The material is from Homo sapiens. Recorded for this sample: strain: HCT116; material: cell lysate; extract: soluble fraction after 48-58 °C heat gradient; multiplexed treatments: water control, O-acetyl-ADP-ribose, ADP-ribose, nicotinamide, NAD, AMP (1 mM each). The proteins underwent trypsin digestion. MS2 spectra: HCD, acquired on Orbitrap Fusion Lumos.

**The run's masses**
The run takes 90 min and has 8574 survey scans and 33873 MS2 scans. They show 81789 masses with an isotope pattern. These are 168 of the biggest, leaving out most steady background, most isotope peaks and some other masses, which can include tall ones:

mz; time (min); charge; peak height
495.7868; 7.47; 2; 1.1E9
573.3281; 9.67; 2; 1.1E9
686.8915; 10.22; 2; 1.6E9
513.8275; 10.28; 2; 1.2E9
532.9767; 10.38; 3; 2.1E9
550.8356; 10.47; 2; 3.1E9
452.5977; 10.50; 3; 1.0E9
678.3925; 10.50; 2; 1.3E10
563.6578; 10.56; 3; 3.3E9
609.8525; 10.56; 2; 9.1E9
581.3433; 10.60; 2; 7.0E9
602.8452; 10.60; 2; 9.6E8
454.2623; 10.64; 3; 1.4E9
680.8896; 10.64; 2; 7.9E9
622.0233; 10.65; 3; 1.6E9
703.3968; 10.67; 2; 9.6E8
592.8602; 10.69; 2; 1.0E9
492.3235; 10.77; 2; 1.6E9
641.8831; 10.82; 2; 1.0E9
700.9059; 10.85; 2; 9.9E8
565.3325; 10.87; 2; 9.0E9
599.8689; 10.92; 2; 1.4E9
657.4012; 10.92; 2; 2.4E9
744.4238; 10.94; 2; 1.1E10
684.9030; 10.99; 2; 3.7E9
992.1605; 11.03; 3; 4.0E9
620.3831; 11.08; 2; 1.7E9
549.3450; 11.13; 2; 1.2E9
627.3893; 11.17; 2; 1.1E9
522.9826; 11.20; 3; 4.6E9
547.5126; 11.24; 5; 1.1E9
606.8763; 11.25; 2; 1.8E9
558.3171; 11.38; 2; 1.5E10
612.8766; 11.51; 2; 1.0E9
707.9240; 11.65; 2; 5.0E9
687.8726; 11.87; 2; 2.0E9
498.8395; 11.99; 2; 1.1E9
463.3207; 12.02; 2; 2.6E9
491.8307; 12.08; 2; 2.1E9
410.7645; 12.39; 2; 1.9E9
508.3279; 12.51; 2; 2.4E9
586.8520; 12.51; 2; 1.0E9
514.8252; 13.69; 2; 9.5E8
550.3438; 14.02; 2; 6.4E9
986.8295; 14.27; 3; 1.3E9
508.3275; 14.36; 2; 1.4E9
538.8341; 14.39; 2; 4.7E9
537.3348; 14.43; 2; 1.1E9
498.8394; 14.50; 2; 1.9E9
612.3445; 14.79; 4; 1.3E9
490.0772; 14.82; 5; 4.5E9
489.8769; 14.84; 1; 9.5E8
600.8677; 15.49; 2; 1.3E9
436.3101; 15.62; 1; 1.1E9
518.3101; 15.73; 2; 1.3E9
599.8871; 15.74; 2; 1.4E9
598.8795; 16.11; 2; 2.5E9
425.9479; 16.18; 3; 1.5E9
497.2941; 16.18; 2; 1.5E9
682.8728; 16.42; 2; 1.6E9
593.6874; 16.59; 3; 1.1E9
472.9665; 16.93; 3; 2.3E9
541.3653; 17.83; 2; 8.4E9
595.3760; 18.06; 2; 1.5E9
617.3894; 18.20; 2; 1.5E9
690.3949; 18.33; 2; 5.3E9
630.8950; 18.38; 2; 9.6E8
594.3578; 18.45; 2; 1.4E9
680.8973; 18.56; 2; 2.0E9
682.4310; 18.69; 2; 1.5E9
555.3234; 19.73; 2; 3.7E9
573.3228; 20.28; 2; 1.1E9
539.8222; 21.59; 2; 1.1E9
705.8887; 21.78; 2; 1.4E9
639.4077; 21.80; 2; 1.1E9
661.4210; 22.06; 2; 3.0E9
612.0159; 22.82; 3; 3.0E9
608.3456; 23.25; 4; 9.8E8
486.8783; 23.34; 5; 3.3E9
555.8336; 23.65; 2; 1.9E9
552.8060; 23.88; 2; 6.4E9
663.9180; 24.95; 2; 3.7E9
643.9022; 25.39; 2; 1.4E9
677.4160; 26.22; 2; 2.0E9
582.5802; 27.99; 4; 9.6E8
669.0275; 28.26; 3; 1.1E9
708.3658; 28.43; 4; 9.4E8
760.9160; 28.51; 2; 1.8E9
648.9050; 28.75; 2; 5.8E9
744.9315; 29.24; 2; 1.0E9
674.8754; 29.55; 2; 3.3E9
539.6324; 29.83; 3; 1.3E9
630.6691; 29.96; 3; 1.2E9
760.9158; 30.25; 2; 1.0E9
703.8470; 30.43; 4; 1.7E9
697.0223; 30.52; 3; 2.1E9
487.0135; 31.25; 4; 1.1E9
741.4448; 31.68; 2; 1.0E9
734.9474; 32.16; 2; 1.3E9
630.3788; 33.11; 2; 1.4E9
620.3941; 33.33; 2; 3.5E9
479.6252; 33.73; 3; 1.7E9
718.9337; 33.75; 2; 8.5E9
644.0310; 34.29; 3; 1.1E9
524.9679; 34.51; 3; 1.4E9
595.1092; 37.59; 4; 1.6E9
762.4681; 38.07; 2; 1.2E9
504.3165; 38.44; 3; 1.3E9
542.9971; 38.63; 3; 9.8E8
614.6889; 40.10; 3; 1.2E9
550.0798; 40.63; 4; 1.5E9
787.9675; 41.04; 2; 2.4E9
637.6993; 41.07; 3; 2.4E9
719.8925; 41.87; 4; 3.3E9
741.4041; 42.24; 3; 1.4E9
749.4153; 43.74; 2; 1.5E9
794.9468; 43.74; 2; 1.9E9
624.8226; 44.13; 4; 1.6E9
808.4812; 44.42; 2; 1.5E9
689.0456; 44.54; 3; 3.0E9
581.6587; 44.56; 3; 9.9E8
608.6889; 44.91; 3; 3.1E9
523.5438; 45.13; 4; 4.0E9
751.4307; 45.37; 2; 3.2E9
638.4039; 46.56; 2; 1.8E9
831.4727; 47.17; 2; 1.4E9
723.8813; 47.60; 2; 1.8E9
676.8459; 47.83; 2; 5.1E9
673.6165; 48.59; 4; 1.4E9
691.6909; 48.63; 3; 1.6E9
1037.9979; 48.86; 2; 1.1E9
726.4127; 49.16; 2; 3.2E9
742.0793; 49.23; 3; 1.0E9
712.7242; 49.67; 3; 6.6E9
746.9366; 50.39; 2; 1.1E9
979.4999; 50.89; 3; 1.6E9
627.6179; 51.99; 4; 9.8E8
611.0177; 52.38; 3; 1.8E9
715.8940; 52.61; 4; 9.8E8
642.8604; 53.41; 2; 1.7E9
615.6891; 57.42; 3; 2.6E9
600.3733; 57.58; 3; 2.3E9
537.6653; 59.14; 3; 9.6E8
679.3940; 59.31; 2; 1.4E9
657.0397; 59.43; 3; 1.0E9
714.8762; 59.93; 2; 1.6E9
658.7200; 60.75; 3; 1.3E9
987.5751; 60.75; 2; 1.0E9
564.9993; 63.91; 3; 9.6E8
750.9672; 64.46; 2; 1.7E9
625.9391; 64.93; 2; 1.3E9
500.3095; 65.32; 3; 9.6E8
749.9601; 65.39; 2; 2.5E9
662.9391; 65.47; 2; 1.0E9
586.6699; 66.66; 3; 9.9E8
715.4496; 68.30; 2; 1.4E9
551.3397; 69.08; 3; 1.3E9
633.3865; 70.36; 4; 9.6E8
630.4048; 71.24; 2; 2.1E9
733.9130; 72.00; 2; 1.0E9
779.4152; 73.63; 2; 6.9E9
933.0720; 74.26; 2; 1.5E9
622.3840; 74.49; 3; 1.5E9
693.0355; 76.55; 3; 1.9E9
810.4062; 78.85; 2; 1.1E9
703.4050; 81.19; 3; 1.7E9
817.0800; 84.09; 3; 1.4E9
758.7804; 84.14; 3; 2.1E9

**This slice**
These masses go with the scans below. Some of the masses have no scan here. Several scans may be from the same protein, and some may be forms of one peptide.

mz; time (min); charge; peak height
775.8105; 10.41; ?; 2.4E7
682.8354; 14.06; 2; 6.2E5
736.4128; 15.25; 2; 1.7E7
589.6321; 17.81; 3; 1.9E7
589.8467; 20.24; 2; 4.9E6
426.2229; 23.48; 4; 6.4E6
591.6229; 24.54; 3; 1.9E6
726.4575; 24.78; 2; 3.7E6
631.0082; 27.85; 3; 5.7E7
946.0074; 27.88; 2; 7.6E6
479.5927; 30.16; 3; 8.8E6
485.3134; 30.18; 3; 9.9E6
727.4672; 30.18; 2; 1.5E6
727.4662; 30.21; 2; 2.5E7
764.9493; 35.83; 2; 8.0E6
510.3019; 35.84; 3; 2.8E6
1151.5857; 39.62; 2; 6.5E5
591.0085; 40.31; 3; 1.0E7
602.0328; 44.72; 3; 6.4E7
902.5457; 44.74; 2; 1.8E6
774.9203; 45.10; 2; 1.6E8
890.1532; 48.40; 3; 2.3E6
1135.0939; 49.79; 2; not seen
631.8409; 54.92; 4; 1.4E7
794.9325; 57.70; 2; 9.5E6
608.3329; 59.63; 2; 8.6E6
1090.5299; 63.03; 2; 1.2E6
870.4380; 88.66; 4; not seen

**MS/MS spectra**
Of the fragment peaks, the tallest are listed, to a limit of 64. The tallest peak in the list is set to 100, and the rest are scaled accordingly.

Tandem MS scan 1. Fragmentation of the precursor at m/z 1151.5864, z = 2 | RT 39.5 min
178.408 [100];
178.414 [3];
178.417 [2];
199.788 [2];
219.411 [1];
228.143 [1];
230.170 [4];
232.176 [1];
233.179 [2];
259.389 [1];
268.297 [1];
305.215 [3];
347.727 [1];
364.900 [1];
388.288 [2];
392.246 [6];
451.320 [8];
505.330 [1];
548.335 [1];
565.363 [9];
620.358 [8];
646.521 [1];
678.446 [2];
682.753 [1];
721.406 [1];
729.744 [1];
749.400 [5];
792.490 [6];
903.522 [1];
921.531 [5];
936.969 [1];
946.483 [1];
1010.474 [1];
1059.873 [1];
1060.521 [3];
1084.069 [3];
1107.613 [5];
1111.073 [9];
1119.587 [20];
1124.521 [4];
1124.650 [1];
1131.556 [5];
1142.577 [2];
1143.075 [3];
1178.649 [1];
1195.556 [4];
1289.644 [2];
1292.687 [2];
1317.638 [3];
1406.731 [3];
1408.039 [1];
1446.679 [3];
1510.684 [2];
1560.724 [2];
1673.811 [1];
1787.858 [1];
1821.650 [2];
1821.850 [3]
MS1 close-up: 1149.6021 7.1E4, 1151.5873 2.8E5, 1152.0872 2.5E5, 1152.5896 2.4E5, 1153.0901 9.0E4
Fragment assignments: 451.320 [y1], 565.363 [y2], 678.446 [y3], 792.490 [y4], 921.531 [y5], 1107.613 [y6], 1178.649 [y7], 1292.687 [y8], 1406.731 [y9], 392.246 [b1], 505.330 [b2], 620.358 [b3], 749.400 [b4], 1010.474 [b6], 1124.521 [b7], 1195.556 [b8], 1510.684 [b10], 548.335 [y2-NH3], 903.522 [y5-H2O], 946.483 [b6-CH4SO], 1060.521 [b7-CH4SO], 1131.556 [b8-CH4SO], 1317.638 [b9-CH4SO], 1446.679 [b10-CH4SO], 1560.724 [b11-CH4SO], 1673.811 [b12-CH4SO], 1787.858 [b13-CH4SO], 721.406 [a4], 1119.587 [precursor-CH4SO++], 1142.577 [precursor-H2O++], 1143.075 [precursor-NH3++], 305.215 [tag ion]
Assignment: [TMTpro]-SIDEM[Oxidation]NNAWENLNK[TMTpro] (0.99)
From: Microtubule-actin cross-linking factor 1, isoforms 1/2/3/4/5 (MACF1, Q9UPN3)

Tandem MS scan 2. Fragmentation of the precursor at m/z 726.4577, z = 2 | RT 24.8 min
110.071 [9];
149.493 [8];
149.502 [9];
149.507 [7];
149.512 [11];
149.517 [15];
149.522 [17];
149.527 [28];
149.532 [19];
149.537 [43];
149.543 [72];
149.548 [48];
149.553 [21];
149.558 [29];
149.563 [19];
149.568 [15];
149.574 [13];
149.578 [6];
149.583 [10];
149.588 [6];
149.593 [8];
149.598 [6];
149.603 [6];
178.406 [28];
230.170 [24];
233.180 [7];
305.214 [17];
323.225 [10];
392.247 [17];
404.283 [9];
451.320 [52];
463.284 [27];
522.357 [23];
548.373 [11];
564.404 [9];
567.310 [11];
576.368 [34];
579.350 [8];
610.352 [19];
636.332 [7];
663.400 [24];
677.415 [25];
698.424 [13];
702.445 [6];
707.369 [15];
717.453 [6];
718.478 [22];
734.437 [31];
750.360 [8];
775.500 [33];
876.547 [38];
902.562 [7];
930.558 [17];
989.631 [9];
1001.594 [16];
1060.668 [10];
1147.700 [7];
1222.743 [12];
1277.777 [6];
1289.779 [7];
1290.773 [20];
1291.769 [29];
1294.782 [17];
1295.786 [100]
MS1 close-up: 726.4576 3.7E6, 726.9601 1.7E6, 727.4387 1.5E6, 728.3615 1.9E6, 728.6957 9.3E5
Fragment assignments: 451.320 [y1], 522.357 [y2], 718.478 [y4], 775.500 [y5], 876.547 [y6], 989.631 [y7], 1060.668 [y8], 392.247 [b1], 463.284 [b2], 576.368 [b3], 677.415 [b4], 734.437 [b5], 930.558 [b7], 1001.594 [b8], 548.373 [a3], 902.562 [a7], 717.453 [precursor-H2O++], 305.214 [tag ion]
Assignment: [TMTpro]-SAITGPVAK[TMTpro] (0.99)
From: Large ribosomal subunit protein uL14 (RPL23, P62829)

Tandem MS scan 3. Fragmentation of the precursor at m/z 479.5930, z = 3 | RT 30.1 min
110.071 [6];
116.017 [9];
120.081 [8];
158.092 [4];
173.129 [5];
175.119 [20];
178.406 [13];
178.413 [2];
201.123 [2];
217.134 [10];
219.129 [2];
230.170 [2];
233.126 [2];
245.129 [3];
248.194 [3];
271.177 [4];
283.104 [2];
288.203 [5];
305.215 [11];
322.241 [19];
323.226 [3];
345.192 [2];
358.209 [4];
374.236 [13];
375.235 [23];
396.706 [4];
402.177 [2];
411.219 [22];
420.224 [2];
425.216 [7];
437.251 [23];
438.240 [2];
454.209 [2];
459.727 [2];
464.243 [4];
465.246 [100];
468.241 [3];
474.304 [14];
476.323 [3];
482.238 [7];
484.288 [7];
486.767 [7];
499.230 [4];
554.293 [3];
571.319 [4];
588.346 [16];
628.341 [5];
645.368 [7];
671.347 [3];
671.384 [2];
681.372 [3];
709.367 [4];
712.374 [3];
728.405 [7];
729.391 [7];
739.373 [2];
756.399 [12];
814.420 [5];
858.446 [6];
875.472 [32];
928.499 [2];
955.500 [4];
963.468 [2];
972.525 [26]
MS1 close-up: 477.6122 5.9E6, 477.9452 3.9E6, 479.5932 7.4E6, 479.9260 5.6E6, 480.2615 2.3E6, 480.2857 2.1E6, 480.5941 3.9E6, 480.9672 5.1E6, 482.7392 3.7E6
Fragment assignments: 175.119 [y1], 288.203 [y2], 375.235 [y3], 474.304 [y4], 588.346 [y5], 645.368 [y6], 728.405 [y7], 875.472 [y8], 438.240 [y8++], 972.525 [y9], 486.767 [y9++], 465.246 [b1], 709.367 [b3], 963.468 [b6], 158.092 [y1-NH3], 271.177 [y2-NH3], 358.209 [y3-NH3], 571.319 [y5-NH3], 628.341 [y6-NH3], 858.446 [y8-NH3], 955.500 [y9-NH3], 437.251 [a1], 681.372 [a3], 173.129 [internal-SI-CO], 201.123 [internal-SI], 217.134 [internal-PF-CO], 245.129 [internal-PF], 402.177 [internal-FT[Dehydrated]GN], 499.230 [internal-PFT[Dehydrated]GN], 120.081 [imm(F)], 305.215 [tag ion]
Assignment: [TMTpro]-C[Carbamidomethyl]PFT[Dehydrated]GNVSIR (0.90)
From: Small ribosomal subunit protein uS17 (RPS11, P62280)

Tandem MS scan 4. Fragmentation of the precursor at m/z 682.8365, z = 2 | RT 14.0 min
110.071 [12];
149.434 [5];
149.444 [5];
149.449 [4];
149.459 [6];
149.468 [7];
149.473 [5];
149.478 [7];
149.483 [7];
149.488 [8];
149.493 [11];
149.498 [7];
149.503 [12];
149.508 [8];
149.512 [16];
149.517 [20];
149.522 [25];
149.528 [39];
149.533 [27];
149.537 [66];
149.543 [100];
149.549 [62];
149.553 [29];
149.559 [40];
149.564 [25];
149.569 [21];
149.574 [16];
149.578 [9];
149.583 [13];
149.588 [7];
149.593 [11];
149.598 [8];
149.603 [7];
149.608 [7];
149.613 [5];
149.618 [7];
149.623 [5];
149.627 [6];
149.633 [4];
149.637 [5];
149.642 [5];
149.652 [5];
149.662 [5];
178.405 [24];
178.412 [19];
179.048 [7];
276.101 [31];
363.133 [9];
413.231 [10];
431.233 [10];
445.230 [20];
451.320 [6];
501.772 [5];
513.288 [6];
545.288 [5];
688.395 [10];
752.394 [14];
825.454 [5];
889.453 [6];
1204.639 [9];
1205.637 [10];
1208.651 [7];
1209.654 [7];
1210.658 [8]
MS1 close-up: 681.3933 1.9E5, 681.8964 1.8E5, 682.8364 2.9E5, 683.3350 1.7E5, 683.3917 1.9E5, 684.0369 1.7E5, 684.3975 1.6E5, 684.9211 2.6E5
Fragment assignments: -
Assignment: not identified

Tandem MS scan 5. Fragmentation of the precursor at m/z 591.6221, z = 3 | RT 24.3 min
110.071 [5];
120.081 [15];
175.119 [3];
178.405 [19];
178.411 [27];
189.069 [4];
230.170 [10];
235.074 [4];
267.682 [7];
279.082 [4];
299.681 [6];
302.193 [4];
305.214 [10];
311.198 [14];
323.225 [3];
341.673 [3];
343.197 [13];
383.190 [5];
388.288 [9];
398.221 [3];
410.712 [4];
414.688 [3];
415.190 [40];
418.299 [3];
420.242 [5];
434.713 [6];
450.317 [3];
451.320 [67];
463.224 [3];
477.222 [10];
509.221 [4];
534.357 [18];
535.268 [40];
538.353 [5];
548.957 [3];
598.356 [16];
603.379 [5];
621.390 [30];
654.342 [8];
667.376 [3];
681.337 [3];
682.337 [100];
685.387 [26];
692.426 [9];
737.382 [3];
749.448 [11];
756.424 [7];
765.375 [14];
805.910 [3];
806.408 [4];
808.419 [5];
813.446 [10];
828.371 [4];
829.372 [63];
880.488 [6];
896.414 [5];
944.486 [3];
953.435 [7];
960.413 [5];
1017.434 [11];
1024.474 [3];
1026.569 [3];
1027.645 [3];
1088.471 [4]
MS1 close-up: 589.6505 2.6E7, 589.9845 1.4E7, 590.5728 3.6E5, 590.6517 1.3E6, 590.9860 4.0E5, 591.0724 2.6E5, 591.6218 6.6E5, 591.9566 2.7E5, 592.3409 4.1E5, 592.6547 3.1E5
Fragment assignments: 451.320 [y1], 598.356 [y2], 299.681 [y2++], 685.387 [y3], 343.197 [y3++], 756.424 [y4], 813.446 [y5], 944.486 [y6], 420.242 [b1], 535.268 [b2], 682.337 [b3], 829.372 [b4], 960.413 [b5], 1017.434 [b6], 1088.471 [b7], 534.357 [y2-CH4SO], 267.682 [y2-CH4SO++], 621.390 [y3-CH4SO], 667.376 [y3-H2O], 311.198 [y3-CH4SO++], 692.426 [y4-CH4SO], 749.448 [y5-CH4SO], 398.221 [y5-H2O++], 880.488 [y6-CH4SO], 765.375 [b4-CH4SO], 896.414 [b5-CH4SO], 953.435 [b6-CH4SO], 1024.474 [b7-CH4SO], 654.342 [a3], 189.069 [internal-MG], 235.074 [internal-SM[Oxidation]], 279.082 [internal-M[Oxidation]M], 120.081 [imm(F)], 305.214 [tag ion]
Assignment: [TMTpro]-DDFM[Oxidation]MGASM[Oxidation]K[TMTpro] (0.99)
From: RRP15-like protein (RRP15, Q9Y3B9)

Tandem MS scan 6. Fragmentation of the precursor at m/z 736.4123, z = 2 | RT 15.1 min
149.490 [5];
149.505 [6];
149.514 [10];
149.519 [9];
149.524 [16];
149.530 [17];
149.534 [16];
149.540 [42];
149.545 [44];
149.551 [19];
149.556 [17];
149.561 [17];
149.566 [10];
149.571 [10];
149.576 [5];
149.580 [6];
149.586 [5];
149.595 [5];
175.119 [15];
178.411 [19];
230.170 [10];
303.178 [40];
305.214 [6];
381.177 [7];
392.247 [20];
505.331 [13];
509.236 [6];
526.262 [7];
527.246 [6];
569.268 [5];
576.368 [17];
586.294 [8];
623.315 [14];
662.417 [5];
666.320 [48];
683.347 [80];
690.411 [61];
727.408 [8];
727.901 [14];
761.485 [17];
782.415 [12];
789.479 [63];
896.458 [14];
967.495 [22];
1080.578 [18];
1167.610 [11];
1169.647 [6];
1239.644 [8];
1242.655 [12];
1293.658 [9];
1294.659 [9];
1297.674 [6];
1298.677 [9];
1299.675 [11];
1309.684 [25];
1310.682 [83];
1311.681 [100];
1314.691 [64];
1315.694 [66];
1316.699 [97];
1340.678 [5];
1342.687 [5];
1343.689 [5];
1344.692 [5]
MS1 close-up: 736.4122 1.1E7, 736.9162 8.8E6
Fragment assignments: 175.119 [y1], 303.178 [y2], 586.294 [y5], 683.347 [y6], 782.415 [y7], 896.458 [y8], 967.495 [y9], 1080.578 [y10], 392.247 [b1], 505.331 [b2], 576.368 [b3], 690.411 [b4], 789.479 [b5], 1169.647 [b9], 569.268 [y5-NH3], 666.320 [y6-NH3], 662.417 [a4], 761.485 [a5], 727.408 [precursor-H2O++], 727.901 [precursor-NH3++], 381.177 [internal-PPGE], 509.236 [internal-PPGEQ], 305.214 [tag ion]
Assignment: [TMTpro]-SLANVPPGEQR (0.99)
From: Splicing factor 3B subunit 3 (SF3B3, Q15393)

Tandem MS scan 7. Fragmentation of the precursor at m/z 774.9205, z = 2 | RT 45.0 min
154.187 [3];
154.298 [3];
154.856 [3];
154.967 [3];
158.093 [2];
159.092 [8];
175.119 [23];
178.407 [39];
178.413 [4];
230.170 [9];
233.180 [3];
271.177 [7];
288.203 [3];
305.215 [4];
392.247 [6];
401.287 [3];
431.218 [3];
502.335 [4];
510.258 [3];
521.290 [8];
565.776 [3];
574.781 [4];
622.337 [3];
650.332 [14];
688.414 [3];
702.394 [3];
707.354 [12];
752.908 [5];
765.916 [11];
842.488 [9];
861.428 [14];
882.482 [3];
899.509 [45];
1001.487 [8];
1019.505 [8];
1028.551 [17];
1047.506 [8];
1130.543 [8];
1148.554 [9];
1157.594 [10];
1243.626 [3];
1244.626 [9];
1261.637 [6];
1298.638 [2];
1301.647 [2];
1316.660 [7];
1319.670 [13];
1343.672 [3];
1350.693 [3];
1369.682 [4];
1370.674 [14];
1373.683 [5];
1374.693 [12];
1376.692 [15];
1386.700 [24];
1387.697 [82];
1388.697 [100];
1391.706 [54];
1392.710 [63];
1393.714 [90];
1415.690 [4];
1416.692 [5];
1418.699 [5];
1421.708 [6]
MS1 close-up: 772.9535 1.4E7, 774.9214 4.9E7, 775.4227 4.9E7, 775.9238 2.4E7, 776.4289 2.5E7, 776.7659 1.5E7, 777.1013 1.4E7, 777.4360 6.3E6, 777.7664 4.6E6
Fragment assignments: 175.119 [y1], 288.203 [y2], 401.287 [y3], 502.335 [y4], 688.414 [y5], 842.488 [y7], 899.509 [y8], 1028.551 [y9], 1157.594 [y10], 392.247 [b1], 521.290 [b2], 650.332 [b3], 707.354 [b4], 861.428 [b6], 1047.506 [b7], 1148.554 [b8], 1261.637 [b9], 158.093 [y1-NH3], 271.177 [y2-NH3], 882.482 [y8-NH3], 1130.543 [b8-H2O], 1243.626 [b9-H2O], 622.337 [a3], 765.916 [precursor-H2O++], 159.092 [imm(W)], 305.215 [tag ion]
Assignment: [TMTpro]-SEEGPGWTILR (0.99)
From: RRP15-like protein (RRP15, Q9Y3B9)

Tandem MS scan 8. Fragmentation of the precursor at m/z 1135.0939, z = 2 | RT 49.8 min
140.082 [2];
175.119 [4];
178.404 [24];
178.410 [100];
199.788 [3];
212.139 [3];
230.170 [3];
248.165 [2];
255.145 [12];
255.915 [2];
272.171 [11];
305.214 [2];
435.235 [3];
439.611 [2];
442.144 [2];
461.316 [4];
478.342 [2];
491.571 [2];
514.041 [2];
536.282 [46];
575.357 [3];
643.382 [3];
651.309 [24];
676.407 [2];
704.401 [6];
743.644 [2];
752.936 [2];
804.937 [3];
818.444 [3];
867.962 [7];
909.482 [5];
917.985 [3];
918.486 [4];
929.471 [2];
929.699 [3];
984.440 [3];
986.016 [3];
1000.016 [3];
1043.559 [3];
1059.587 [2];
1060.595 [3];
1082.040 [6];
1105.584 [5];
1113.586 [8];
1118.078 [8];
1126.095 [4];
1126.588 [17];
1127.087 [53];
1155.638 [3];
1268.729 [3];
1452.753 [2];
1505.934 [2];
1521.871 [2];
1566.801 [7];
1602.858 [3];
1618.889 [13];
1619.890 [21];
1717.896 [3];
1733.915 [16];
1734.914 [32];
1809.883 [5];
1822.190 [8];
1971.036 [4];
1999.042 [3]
Fragment assignments: 175.119 [y1], 272.171 [y2], 435.235 [y3], 536.282 [y4], 651.309 [y5], 984.440 [y8], 461.316 [b1], 575.357 [b2], 704.401 [b3], 818.444 [b4], 1059.587 [b6], 643.382 [b8++], 1618.889 [b11], 1733.915 [b12], 917.985 [b13++], 255.145 [y2-NH3], 929.471 [b5-NH3], 1155.638 [b7-NH3], 1268.729 [b8-NH3], 676.407 [a3], 1126.095 [precursor-H2O++], 1126.588 [precursor-NH3++], 305.214 [tag ion], 918.486 [b13++ 13C], 1060.595 [b6 13C], 1619.890 [b11 13C], 1734.914 [b12 13C]
Assignment: [TMTpro]-RNENQLIIFADDTYPR (0.99)
From: Splicing factor 3B subunit 3 (SF3B3, Q15393)

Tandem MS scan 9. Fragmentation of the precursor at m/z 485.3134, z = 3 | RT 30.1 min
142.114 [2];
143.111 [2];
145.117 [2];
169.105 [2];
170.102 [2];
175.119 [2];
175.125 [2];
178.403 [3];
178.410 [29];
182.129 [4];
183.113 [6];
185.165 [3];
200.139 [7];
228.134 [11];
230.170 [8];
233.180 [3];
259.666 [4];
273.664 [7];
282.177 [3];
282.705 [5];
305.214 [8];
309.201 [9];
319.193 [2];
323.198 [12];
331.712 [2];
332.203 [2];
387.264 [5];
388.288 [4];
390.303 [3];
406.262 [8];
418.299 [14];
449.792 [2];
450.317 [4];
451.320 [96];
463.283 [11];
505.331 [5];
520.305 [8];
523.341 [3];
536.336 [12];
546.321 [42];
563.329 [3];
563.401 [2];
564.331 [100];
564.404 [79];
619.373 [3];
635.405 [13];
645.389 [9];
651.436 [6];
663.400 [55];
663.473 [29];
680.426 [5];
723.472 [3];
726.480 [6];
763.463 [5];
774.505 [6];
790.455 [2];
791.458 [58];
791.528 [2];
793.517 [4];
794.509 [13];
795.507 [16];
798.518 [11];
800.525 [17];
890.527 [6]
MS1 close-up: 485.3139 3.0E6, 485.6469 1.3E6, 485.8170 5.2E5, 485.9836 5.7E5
Fragment assignments: 451.320 [y1], 564.404 [y2], 282.705 [y2++], 663.473 [y3], 791.528 [y4], 406.262 [b1], 463.283 [b2], 564.331 [b3], 663.400 [b4], 791.458 [b5], 890.527 [b6], 774.505 [y4-NH3], 546.321 [b3-H2O], 645.389 [b4-H2O], 536.336 [a3], 635.405 [a4], 763.463 [a5], 200.139 [internal-VQ-CO], 228.134 [internal-VQ], 305.214 [tag ion]
Assignment: [TMTpro]-TGTVQVLK[TMTpro] (0.99)
From: Microtubule-actin cross-linking factor 1, isoforms 1/2/3/4/5 (MACF1, Q9UPN3)

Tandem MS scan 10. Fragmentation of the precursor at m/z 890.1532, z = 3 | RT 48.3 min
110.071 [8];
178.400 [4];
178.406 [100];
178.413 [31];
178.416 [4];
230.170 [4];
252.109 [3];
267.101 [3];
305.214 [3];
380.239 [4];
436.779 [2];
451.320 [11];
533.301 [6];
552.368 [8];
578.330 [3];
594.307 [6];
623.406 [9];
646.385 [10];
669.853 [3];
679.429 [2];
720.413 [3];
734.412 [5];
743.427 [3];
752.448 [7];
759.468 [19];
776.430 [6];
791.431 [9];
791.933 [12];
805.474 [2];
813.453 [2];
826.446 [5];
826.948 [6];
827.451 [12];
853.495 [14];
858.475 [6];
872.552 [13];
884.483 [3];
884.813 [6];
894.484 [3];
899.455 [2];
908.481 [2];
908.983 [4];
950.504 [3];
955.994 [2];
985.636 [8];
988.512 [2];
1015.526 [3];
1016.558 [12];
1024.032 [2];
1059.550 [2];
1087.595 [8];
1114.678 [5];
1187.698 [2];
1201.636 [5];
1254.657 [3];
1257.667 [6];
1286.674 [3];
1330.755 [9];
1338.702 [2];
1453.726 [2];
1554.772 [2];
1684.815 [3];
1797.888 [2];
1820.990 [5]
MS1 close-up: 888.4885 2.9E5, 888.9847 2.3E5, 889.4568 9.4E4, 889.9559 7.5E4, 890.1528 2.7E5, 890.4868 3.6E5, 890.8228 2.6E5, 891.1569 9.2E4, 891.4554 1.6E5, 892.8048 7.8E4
Fragment assignments: 451.320 [y1], 552.368 [y2], 623.406 [y3], 752.448 [y4], 853.495 [y5], 1016.558 [y6], 1087.595 [y7], 1201.636 [y8], 1338.702 [y9], 669.853 [y9++], 1453.726 [y10], 1554.772 [y11], 533.301 [b2], 646.385 [b3], 759.468 [b4], 872.552 [b5], 985.636 [b6], 1114.678 [b7], 1330.755 [b9], 734.412 [b10++], 791.431 [b11++], 826.948 [b12++], 908.481 [b13++], 884.483 [precursor-NH3+++], 252.109 [internal-HN], 110.071 [imm(H)], 305.214 [tag ion], 791.933 [b11++ 13C], 827.451 [b12++ 13C], 884.813 [precursor-NH3+++ 13C], 908.983 [b13++ 13C]
Assignment: [TMTpro]-NNLIIIETDHNAYTEATK[TMTpro] (0.99)
From: Splicing factor 3B subunit 3 (SF3B3, Q15393)

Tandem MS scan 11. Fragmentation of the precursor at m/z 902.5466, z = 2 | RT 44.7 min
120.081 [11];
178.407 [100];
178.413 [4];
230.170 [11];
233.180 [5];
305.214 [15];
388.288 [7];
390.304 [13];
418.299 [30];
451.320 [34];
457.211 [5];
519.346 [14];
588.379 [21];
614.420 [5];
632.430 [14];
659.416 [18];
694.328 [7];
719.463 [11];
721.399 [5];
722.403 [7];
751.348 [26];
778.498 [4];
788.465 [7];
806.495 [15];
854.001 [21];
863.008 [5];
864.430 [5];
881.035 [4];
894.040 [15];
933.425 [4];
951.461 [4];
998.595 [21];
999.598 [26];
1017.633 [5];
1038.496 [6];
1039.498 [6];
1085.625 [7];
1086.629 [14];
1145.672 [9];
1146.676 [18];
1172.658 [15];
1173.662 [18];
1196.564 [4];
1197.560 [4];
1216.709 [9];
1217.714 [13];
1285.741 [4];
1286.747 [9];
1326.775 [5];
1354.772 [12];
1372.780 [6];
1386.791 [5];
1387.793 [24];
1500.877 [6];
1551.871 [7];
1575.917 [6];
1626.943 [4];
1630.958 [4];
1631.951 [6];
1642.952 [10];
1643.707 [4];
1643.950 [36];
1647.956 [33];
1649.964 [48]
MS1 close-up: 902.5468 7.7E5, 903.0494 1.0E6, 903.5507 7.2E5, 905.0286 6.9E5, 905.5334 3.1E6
Fragment assignments: 451.320 [y1], 588.379 [y2], 659.416 [y3], 788.465 [y4], 998.595 [y6], 1085.625 [y7], 1172.658 [y8], 1285.741 [y9], 1386.791 [y10], 418.299 [b1], 519.346 [b2], 632.430 [b3], 719.463 [b4], 806.495 [b5], 1145.672 [b8], 1216.709 [b9], 614.420 [b3-H2O], 390.304 [a1], 778.498 [a5], 305.214 [tag ion], 999.598 [y6 13C], 1173.662 [y8 13C], 1217.714 [b9 13C]
Assignment: [TMTpro]-LTISSPLEAHK[TMTpro] (0.99)
From: Splicing factor 3B subunit 3 (SF3B3, Q15393)

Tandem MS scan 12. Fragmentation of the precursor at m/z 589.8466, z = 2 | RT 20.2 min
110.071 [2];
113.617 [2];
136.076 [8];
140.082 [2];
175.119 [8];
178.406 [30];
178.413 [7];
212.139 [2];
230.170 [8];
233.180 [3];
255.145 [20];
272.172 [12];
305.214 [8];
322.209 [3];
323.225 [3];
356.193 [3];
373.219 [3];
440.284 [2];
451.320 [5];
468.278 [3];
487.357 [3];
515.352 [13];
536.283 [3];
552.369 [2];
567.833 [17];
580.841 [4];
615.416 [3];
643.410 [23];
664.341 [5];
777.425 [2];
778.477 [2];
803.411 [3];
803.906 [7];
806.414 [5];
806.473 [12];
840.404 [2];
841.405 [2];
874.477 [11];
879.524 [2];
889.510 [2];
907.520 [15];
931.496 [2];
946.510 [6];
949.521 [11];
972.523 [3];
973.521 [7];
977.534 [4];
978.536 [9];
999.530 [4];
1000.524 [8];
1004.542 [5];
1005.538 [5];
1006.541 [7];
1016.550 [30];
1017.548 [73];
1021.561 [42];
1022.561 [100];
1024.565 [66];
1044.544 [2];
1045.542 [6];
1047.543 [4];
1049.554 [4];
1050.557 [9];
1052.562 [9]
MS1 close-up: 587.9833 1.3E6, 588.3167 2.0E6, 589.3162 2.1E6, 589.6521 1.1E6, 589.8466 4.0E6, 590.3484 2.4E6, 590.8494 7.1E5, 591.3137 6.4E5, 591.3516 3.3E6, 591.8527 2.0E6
Fragment assignments: 175.119 [y1], 272.172 [y2], 373.219 [y3], 536.283 [y4], 664.341 [y5], 777.425 [y6], 515.352 [b2], 643.410 [b3], 806.473 [b4], 907.520 [b5], 255.145 [y2-NH3], 356.193 [y3-NH3], 889.510 [b5-H2O], 487.357 [a2], 615.416 [a3], 778.477 [a4], 879.524 [a5], 580.841 [precursor-H2O++], 136.076 [imm(Y)], 305.214 [tag ion]
Assignment: [TMTpro]-PLQYTPR (0.99)
From: Splicing factor 3B subunit 3 (SF3B3, Q15393)

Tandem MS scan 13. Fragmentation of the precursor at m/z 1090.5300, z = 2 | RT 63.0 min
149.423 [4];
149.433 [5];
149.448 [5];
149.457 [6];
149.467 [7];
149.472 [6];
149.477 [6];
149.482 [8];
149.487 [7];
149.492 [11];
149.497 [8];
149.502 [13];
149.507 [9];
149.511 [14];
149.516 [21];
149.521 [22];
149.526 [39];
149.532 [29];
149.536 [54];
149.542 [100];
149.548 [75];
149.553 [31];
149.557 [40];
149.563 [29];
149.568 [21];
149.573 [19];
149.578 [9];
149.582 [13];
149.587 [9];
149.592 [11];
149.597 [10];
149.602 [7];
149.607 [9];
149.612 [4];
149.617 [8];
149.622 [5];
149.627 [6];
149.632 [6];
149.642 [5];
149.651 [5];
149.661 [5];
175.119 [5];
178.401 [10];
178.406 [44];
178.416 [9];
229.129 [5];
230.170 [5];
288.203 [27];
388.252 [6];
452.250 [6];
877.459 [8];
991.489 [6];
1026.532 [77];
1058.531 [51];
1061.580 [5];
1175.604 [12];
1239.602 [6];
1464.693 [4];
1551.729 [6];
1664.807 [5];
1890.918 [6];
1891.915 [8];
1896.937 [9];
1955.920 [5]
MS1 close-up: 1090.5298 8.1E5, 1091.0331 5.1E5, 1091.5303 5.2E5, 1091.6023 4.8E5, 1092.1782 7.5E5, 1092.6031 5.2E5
Fragment assignments: 175.119 [y1], 288.203 [y2], 1239.602 [y10], 452.250 [b1], 991.489 [y8-CH4SO], 1175.604 [y10-CH4SO], 1464.693 [y13-CH4SO], 1551.729 [y14-CH4SO], 1664.807 [y15-CH4SO], 877.459 [b6-CH4SO], 1061.580 [b8-CH4SO], 1058.531 [precursor-CH4SO++]
Assignment: [TMTpro]-M[Oxidation]LSSSDAITQEFM[Oxidation]DLR (0.90)
From: Microtubule-actin cross-linking factor 1, isoforms 1/2/3/4/5 (MACF1, Q9UPN3)

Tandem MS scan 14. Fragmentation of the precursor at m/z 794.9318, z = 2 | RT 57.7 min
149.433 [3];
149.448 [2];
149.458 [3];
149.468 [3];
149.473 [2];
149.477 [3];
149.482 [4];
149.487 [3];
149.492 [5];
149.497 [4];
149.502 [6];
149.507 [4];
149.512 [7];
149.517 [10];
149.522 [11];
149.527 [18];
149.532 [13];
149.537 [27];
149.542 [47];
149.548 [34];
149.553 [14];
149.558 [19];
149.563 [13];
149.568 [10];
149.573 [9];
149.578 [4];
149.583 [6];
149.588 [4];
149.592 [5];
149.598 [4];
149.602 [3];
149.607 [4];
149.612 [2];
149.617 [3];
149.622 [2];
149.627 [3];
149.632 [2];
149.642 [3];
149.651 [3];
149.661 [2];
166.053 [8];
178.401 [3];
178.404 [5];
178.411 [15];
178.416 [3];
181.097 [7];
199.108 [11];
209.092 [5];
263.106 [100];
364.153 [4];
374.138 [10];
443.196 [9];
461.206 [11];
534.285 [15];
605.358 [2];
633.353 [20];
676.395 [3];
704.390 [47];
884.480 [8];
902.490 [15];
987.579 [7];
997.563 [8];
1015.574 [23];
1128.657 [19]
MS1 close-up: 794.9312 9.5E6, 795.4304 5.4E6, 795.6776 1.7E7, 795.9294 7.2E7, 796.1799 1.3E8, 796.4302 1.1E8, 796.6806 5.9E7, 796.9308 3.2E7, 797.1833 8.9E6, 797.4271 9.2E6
Fragment assignments: 166.053 [y1], 263.106 [y2], 364.153 [y3], 461.206 [y4], 534.285 [b2], 633.353 [b3], 704.390 [b4], 902.490 [b6], 1015.574 [b7], 1128.657 [b8], 199.108 [y2-CH4SO], 443.196 [y4-H2O], 884.480 [b6-H2O], 997.563 [b7-H2O], 605.358 [a3], 676.395 [a4], 987.579 [a7]
Assignment: [TMTpro]-NDVAPTIIPTPM[Oxidation] (0.98)
From: Cadherin-3 (CDH3, P22223)

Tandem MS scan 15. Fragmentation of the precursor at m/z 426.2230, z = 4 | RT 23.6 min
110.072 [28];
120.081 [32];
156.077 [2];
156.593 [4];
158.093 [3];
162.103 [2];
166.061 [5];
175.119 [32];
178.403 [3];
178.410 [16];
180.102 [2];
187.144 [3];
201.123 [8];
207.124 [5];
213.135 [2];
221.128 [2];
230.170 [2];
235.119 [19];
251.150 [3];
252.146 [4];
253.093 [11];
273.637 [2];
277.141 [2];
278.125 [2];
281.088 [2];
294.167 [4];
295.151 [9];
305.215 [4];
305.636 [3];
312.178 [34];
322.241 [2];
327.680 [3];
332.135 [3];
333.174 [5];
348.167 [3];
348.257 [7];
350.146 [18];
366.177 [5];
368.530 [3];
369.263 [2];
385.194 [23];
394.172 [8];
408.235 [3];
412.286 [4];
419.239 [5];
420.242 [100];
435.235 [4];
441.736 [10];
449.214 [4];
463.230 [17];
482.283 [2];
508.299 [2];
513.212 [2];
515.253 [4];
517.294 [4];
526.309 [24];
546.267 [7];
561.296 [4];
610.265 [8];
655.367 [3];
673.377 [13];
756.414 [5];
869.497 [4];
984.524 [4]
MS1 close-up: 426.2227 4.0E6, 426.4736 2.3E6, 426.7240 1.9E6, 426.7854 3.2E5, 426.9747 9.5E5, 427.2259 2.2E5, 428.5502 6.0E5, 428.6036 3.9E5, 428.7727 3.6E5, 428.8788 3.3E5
Fragment assignments: 175.119 [y1], 312.178 [y2], 156.593 [y2++], 213.135 [y3++], 526.309 [y4], 673.377 [y5], 420.242 [b1], 517.294 [b2], 327.680 [b3++], 385.194 [b4++], 441.736 [b5++], 515.253 [b6++], 158.093 [y1-NH3], 294.167 [y2-H2O], 295.151 [y2-NH3], 408.235 [y3-NH3], 508.299 [y4-H2O], 655.367 [y5-H2O], 756.414 [y6-CH4SO], 869.497 [y7-CH4SO], 984.524 [y8-CH4SO], 207.124 [internal-PH-CO], 235.119 [internal-PH], 251.150 [internal-IH], 253.093 [internal-HD], 350.146 [internal-PHD], 366.177 [internal-HDL], 463.230 [internal-PHDL], 513.212 [internal-HDLM[Oxidation]], 610.265 [internal-PHDLM[Oxidation]], 110.072 [imm(H)], 120.081 [imm(F)], 305.215 [tag ion]
Assignment: [TMTpro]-DPHDLM[Oxidation]FTIHR (0.99)
From: Cadherin-3 (CDH3, P22223)

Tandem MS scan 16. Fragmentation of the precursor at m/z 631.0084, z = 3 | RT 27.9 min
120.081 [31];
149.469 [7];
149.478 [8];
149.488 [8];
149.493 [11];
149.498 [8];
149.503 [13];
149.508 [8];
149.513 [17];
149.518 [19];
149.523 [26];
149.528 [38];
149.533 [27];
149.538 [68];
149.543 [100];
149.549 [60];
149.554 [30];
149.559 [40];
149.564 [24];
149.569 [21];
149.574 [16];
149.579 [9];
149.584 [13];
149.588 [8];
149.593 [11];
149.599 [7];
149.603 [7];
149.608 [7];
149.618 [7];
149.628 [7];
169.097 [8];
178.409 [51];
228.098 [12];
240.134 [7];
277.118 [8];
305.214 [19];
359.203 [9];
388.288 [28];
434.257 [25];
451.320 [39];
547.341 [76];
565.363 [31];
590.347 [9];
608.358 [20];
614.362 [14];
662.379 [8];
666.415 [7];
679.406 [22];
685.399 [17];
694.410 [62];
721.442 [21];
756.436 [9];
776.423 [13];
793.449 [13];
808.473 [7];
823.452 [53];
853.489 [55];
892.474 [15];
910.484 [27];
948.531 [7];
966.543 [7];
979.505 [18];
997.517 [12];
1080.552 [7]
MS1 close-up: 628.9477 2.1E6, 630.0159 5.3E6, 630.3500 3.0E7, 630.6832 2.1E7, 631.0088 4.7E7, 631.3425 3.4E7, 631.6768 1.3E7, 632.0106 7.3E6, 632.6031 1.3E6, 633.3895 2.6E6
Fragment assignments: 451.320 [y1], 565.363 [y2], 679.406 [y3], 793.449 [y4], 434.257 [b1], 547.341 [b2], 694.410 [b3], 823.452 [b4], 910.484 [b5], 997.517 [b6], 662.379 [y3-NH3], 776.423 [y4-NH3], 892.474 [b5-H2O], 979.505 [b6-H2O], 1080.552 [b7-H2O], 666.415 [a3], 120.081 [imm(F)], 305.214 [tag ion]
Assignment: [TMTpro]-ELFESSTNNNK[TMTpro] (0.99)
From: Unconventional myosin-VI (MYO6, Q9UM54)

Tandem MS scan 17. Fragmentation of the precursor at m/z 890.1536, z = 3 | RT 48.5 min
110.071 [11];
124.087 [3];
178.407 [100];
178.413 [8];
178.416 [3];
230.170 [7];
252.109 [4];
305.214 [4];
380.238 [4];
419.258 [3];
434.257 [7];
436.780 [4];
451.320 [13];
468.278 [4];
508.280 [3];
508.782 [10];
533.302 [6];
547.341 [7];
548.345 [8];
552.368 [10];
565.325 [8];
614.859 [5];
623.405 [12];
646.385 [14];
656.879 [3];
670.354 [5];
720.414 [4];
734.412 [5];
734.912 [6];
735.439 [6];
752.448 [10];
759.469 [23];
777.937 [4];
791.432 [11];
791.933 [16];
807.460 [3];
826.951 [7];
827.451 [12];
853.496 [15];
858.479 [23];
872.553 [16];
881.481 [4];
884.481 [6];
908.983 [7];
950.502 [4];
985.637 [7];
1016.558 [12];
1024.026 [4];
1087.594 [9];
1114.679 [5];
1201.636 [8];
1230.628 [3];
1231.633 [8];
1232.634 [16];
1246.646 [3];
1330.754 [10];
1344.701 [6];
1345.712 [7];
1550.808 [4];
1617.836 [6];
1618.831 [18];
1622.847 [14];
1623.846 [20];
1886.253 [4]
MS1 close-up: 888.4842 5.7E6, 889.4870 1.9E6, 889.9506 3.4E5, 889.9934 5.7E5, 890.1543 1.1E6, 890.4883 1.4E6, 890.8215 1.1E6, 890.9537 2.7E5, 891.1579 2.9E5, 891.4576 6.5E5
Same precursor as scan 10 and at about the same time. The peaks in common include that scan's y1, y2, y3, y4, y5, y6, y7 and y8.
Fragment assignments: 451.320 [y1], 552.368 [y2], 623.405 [y3], 752.448 [y4], 853.496 [y5], 1016.558 [y6], 508.782 [y6++], 1087.594 [y7], 1201.636 [y8], 419.258 [b1], 533.302 [b2], 646.385 [b3], 759.469 [b4], 872.553 [b5], 985.637 [b6], 1114.679 [b7], 1330.754 [b9], 734.412 [b10++], 791.432 [b11++], 826.951 [b12++], 884.481 [precursor-NH3+++], 110.071 [imm(H)], 305.214 [tag ion], 734.912 [b10++ 13C], 791.933 [b11++ 13C], 827.451 [b12++ 13C]
Assignment: [TMTpro]-NNLIIIETDHNAYTEATK[TMTpro] (0.99)
From: Splicing factor 3B subunit 3 (SF3B3, Q15393)

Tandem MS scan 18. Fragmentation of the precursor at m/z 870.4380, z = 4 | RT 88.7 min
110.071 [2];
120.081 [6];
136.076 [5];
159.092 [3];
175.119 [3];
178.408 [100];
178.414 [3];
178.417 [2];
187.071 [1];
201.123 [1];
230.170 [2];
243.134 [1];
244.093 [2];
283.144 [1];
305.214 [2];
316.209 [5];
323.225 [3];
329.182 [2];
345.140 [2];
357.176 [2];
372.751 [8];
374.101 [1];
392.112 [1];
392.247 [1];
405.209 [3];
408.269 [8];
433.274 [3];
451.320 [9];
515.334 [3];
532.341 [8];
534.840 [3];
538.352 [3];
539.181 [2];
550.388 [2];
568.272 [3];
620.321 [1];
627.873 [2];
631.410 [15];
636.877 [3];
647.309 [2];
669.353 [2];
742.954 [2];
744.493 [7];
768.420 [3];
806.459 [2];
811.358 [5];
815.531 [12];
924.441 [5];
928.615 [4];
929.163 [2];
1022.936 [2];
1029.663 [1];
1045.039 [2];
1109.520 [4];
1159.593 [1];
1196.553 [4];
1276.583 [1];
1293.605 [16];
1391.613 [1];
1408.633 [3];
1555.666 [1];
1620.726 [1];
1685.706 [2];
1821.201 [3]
Fragment assignments: 175.119 [y1], 405.209 [y3], 568.272 [y4], 811.358 [y6], 924.441 [y7], 1109.520 [y9], 1196.553 [y10], 1293.605 [y11], 647.309 [y11++], 1408.633 [y12], 1555.666 [y13], 433.274 [b1], 532.341 [b2], 631.410 [b3], 744.493 [b4], 815.531 [b5], 928.615 [b6], 1029.663 [b7], 1276.583 [y11-NH3], 1391.613 [y12-NH3], 244.093 [internal-GGE], 329.182 [internal-LTGG], 345.140 [internal-TGGE], 357.176 [internal-LNE], 374.101 [internal-EM[Oxidation]D-H2O], 392.112 [internal-EM[Oxidation]D], 539.181 [internal-FEM[Oxidation]D], 120.081 [imm(F)], 136.076 [imm(Y)], 305.214 [tag ion]
Assignment: [TMTpro]-QVVIALTGGELVYFEM[Oxidation]DPSGQLNEYTER (0.99)
From: Splicing factor 3B subunit 3 (SF3B3, Q15393)

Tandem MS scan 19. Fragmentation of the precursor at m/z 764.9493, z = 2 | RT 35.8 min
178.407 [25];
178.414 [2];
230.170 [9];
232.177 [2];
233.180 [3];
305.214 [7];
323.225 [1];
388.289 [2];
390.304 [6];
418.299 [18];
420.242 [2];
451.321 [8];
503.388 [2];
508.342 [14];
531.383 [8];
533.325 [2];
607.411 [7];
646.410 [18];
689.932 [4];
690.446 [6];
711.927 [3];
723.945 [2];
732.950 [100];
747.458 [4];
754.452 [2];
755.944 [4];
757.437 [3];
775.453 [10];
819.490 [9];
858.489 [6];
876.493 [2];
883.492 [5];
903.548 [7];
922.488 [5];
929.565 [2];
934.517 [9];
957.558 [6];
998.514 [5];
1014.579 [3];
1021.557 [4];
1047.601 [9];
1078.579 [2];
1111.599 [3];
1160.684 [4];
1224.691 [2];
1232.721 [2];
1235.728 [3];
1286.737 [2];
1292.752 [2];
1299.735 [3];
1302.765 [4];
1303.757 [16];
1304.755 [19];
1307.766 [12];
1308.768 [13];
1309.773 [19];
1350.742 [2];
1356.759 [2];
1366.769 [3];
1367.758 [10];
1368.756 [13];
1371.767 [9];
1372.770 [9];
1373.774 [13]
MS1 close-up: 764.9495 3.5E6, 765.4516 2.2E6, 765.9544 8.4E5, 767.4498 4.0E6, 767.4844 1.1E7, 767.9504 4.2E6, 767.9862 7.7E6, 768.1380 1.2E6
Fragment assignments: 451.321 [y1], 508.342 [y2], 607.411 [y3], 754.452 [y4], 883.492 [y5], 998.514 [y6], 1111.599 [y7], 418.299 [b1], 531.383 [b2], 646.410 [b3], 775.453 [b4], 922.488 [b5], 1021.557 [b6], 1078.579 [b7], 690.446 [y4-CH4SO], 819.490 [y5-CH4SO], 934.517 [y6-CH4SO], 1047.601 [y7-CH4SO], 757.437 [b4-H2O], 858.489 [b5-CH4SO], 957.558 [b6-CH4SO], 1014.579 [b7-CH4SO], 390.304 [a1], 503.388 [a2], 747.458 [a4], 732.950 [precursor-CH4SO++], 755.944 [precursor-H2O++], 305.214 [tag ion]
Assignment: [TMTpro]-LIDEM[Oxidation]VGK[TMTpro] (0.99)
From: Protein XRP2 (RP2, O75695)

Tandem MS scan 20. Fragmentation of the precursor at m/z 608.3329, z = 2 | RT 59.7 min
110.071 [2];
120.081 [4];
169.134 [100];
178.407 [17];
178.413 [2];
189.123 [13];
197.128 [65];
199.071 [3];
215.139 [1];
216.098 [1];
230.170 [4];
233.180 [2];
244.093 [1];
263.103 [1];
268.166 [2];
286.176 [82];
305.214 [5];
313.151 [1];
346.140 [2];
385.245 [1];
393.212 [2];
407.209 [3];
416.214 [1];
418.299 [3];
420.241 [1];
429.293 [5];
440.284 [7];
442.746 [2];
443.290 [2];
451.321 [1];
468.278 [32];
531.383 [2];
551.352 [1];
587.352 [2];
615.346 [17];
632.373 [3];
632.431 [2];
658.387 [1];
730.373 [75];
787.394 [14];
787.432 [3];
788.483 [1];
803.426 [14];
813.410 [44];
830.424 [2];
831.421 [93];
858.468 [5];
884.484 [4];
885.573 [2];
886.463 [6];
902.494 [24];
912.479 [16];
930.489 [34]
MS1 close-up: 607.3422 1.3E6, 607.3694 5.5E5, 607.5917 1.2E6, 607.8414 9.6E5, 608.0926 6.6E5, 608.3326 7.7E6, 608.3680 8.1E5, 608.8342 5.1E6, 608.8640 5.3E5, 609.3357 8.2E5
Fragment assignments: 189.123 [y2], 286.176 [y3], 385.245 [y4], 468.278 [b1], 615.346 [b2], 730.373 [b3], 831.421 [b4], 930.489 [b5], 268.166 [y3-H2O], 813.410 [b4-H2O], 912.479 [b5-H2O], 440.284 [a1], 587.352 [a2], 803.426 [a4], 902.494 [a5], 169.134 [internal-VP-CO], 197.128 [internal-VP], 263.103 [internal-FD], 120.081 [imm(F)], 305.214 [tag ion]
Assignment: [TMTpro]-YFDTVPVA (0.99)
From: Splicing factor 3B subunit 3 (SF3B3, Q15393)

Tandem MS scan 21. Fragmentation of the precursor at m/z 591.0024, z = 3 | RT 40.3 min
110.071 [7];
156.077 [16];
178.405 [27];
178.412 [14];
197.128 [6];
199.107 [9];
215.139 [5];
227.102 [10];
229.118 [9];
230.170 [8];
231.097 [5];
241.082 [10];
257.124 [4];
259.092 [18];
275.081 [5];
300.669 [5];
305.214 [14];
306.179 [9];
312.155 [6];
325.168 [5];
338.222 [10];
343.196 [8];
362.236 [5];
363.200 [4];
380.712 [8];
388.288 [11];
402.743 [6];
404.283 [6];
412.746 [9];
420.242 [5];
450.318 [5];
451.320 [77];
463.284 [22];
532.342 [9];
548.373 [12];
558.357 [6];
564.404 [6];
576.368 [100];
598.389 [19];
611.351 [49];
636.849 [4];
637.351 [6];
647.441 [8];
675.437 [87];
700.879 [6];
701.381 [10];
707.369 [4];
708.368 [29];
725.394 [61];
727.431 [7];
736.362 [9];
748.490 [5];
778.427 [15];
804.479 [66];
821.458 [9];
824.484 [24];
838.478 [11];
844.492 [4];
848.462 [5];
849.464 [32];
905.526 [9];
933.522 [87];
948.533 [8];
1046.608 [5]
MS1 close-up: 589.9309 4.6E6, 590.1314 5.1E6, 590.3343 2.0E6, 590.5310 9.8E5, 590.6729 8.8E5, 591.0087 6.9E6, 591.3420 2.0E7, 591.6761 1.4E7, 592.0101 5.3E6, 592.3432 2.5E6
Fragment assignments: 451.320 [y1], 611.351 [y2], 306.179 [y2++], 725.394 [y3], 363.200 [y3++], 838.478 [y4], 362.236 [b1], 463.284 [b2], 576.368 [b3], 675.437 [b4], 804.479 [b5], 933.522 [b6], 1046.608 [b7], 708.368 [y3-NH3], 821.458 [y4-NH3], 558.357 [b3-H2O], 548.373 [a3], 647.441 [a4], 905.526 [a6], 197.128 [internal-TL-H2O], 215.139 [internal-TL], 229.118 [internal-VE], 231.097 [internal-EE-CO], 241.082 [internal-EE-H2O], 259.092 [internal-EE], 275.081 [internal-NC[Carbamidomethyl]], 305.214 [tag ion]
Assignment: [TMTpro]-GTLVEEINC[Carbamidomethyl]K[TMTpro] (0.99)
From: Microtubule-actin cross-linking factor 1, isoforms 1/2/3/4/5 (MACF1, Q9UPN3)

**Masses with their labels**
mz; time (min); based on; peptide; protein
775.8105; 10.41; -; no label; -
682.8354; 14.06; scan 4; no label; -
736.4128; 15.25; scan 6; [TMTpro]-SLANVPPGEQR; SF3B3
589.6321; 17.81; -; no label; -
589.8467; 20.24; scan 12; [TMTpro]-PLQYTPR; SF3B3
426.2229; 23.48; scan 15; [TMTpro]-DPHDLM[Oxidation]FTIHR; CDH3
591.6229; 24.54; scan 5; [TMTpro]-DDFM[Oxidation]MGASM[Oxidation]K[TMTpro]; RRP15
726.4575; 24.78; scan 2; [TMTpro]-SAITGPVAK[TMTpro]; RPL23
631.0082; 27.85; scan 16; [TMTpro]-ELFESSTNNNK[TMTpro]; MYO6
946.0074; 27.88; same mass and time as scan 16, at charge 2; [TMTpro]-ELFESSTNNNK[TMTpro]; MYO6
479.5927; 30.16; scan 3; [TMTpro]-C[Carbamidomethyl]PFT[Dehydrated]GNVSIR; RPS11
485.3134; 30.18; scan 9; [TMTpro]-TGTVQVLK[TMTpro]; MACF1
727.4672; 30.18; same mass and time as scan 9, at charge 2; [TMTpro]-TGTVQVLK[TMTpro]; MACF1
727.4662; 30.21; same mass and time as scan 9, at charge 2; [TMTpro]-TGTVQVLK[TMTpro]; MACF1
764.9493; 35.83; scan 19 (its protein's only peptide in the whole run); [TMTpro]-LIDEM[Oxidation]VGK[TMTpro]; RP2 (rests on one peptide)
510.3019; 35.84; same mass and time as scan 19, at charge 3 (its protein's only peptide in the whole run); [TMTpro]-LIDEM[Oxidation]VGK[TMTpro]; RP2 (rests on one peptide)
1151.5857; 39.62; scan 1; [TMTpro]-SIDEM[Oxidation]NNAWENLNK[TMTpro]; MACF1
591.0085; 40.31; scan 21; [TMTpro]-GTLVEEINC[Carbamidomethyl]K[TMTpro]; MACF1
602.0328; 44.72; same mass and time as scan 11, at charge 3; [TMTpro]-LTISSPLEAHK[TMTpro]; SF3B3
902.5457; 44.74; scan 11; [TMTpro]-LTISSPLEAHK[TMTpro]; SF3B3
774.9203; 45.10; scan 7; [TMTpro]-SEEGPGWTILR; RRP15
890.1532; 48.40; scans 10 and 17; [TMTpro]-NNLIIIETDHNAYTEATK[TMTpro]; SF3B3
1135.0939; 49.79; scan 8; [TMTpro]-RNENQLIIFADDTYPR; SF3B3
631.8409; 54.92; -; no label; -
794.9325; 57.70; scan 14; [TMTpro]-NDVAPTIIPTPM[Oxidation]; CDH3
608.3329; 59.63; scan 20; [TMTpro]-YFDTVPVA; SF3B3
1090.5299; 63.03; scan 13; [TMTpro]-M[Oxidation]LSSSDAITQEFM[Oxidation]DLR; MACF1
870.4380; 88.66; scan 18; [TMTpro]-QVVIALTGGELVYFEM[Oxidation]DPSGQLNEYTER; SF3B3

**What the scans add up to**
- Scans 1, 9, 13 and 21: 4 peptides of Microtubule-actin cross-linking factor 1, isoforms 1/2/3/4/5 (MACF1, Q9UPN3). These scans cover residues 1374-1389, 4380-4389, 6086-6099 and 6715-6722 of its 7388 residues.
- Scans 5 and 7: 2 peptides of RRP15-like protein (RRP15, Q9Y3B9). These scans cover residues 240-260 of its 282 residues.
- Scans 6, 8, 10, 11, 12, 17, 18 and 20: 7 peptides of Splicing factor 3B subunit 3 (SF3B3, Q15393). These scans cover residues 152-162, 329-336, 553-580, 591-601, 780-786, 795-812 and 1016-1031 of its 1217 residues.
- Scans 14 and 15: 2 peptides of Cadherin-3 (CDH3, P22223). These scans cover residues 264-274 and 732-743 of its 829 residues.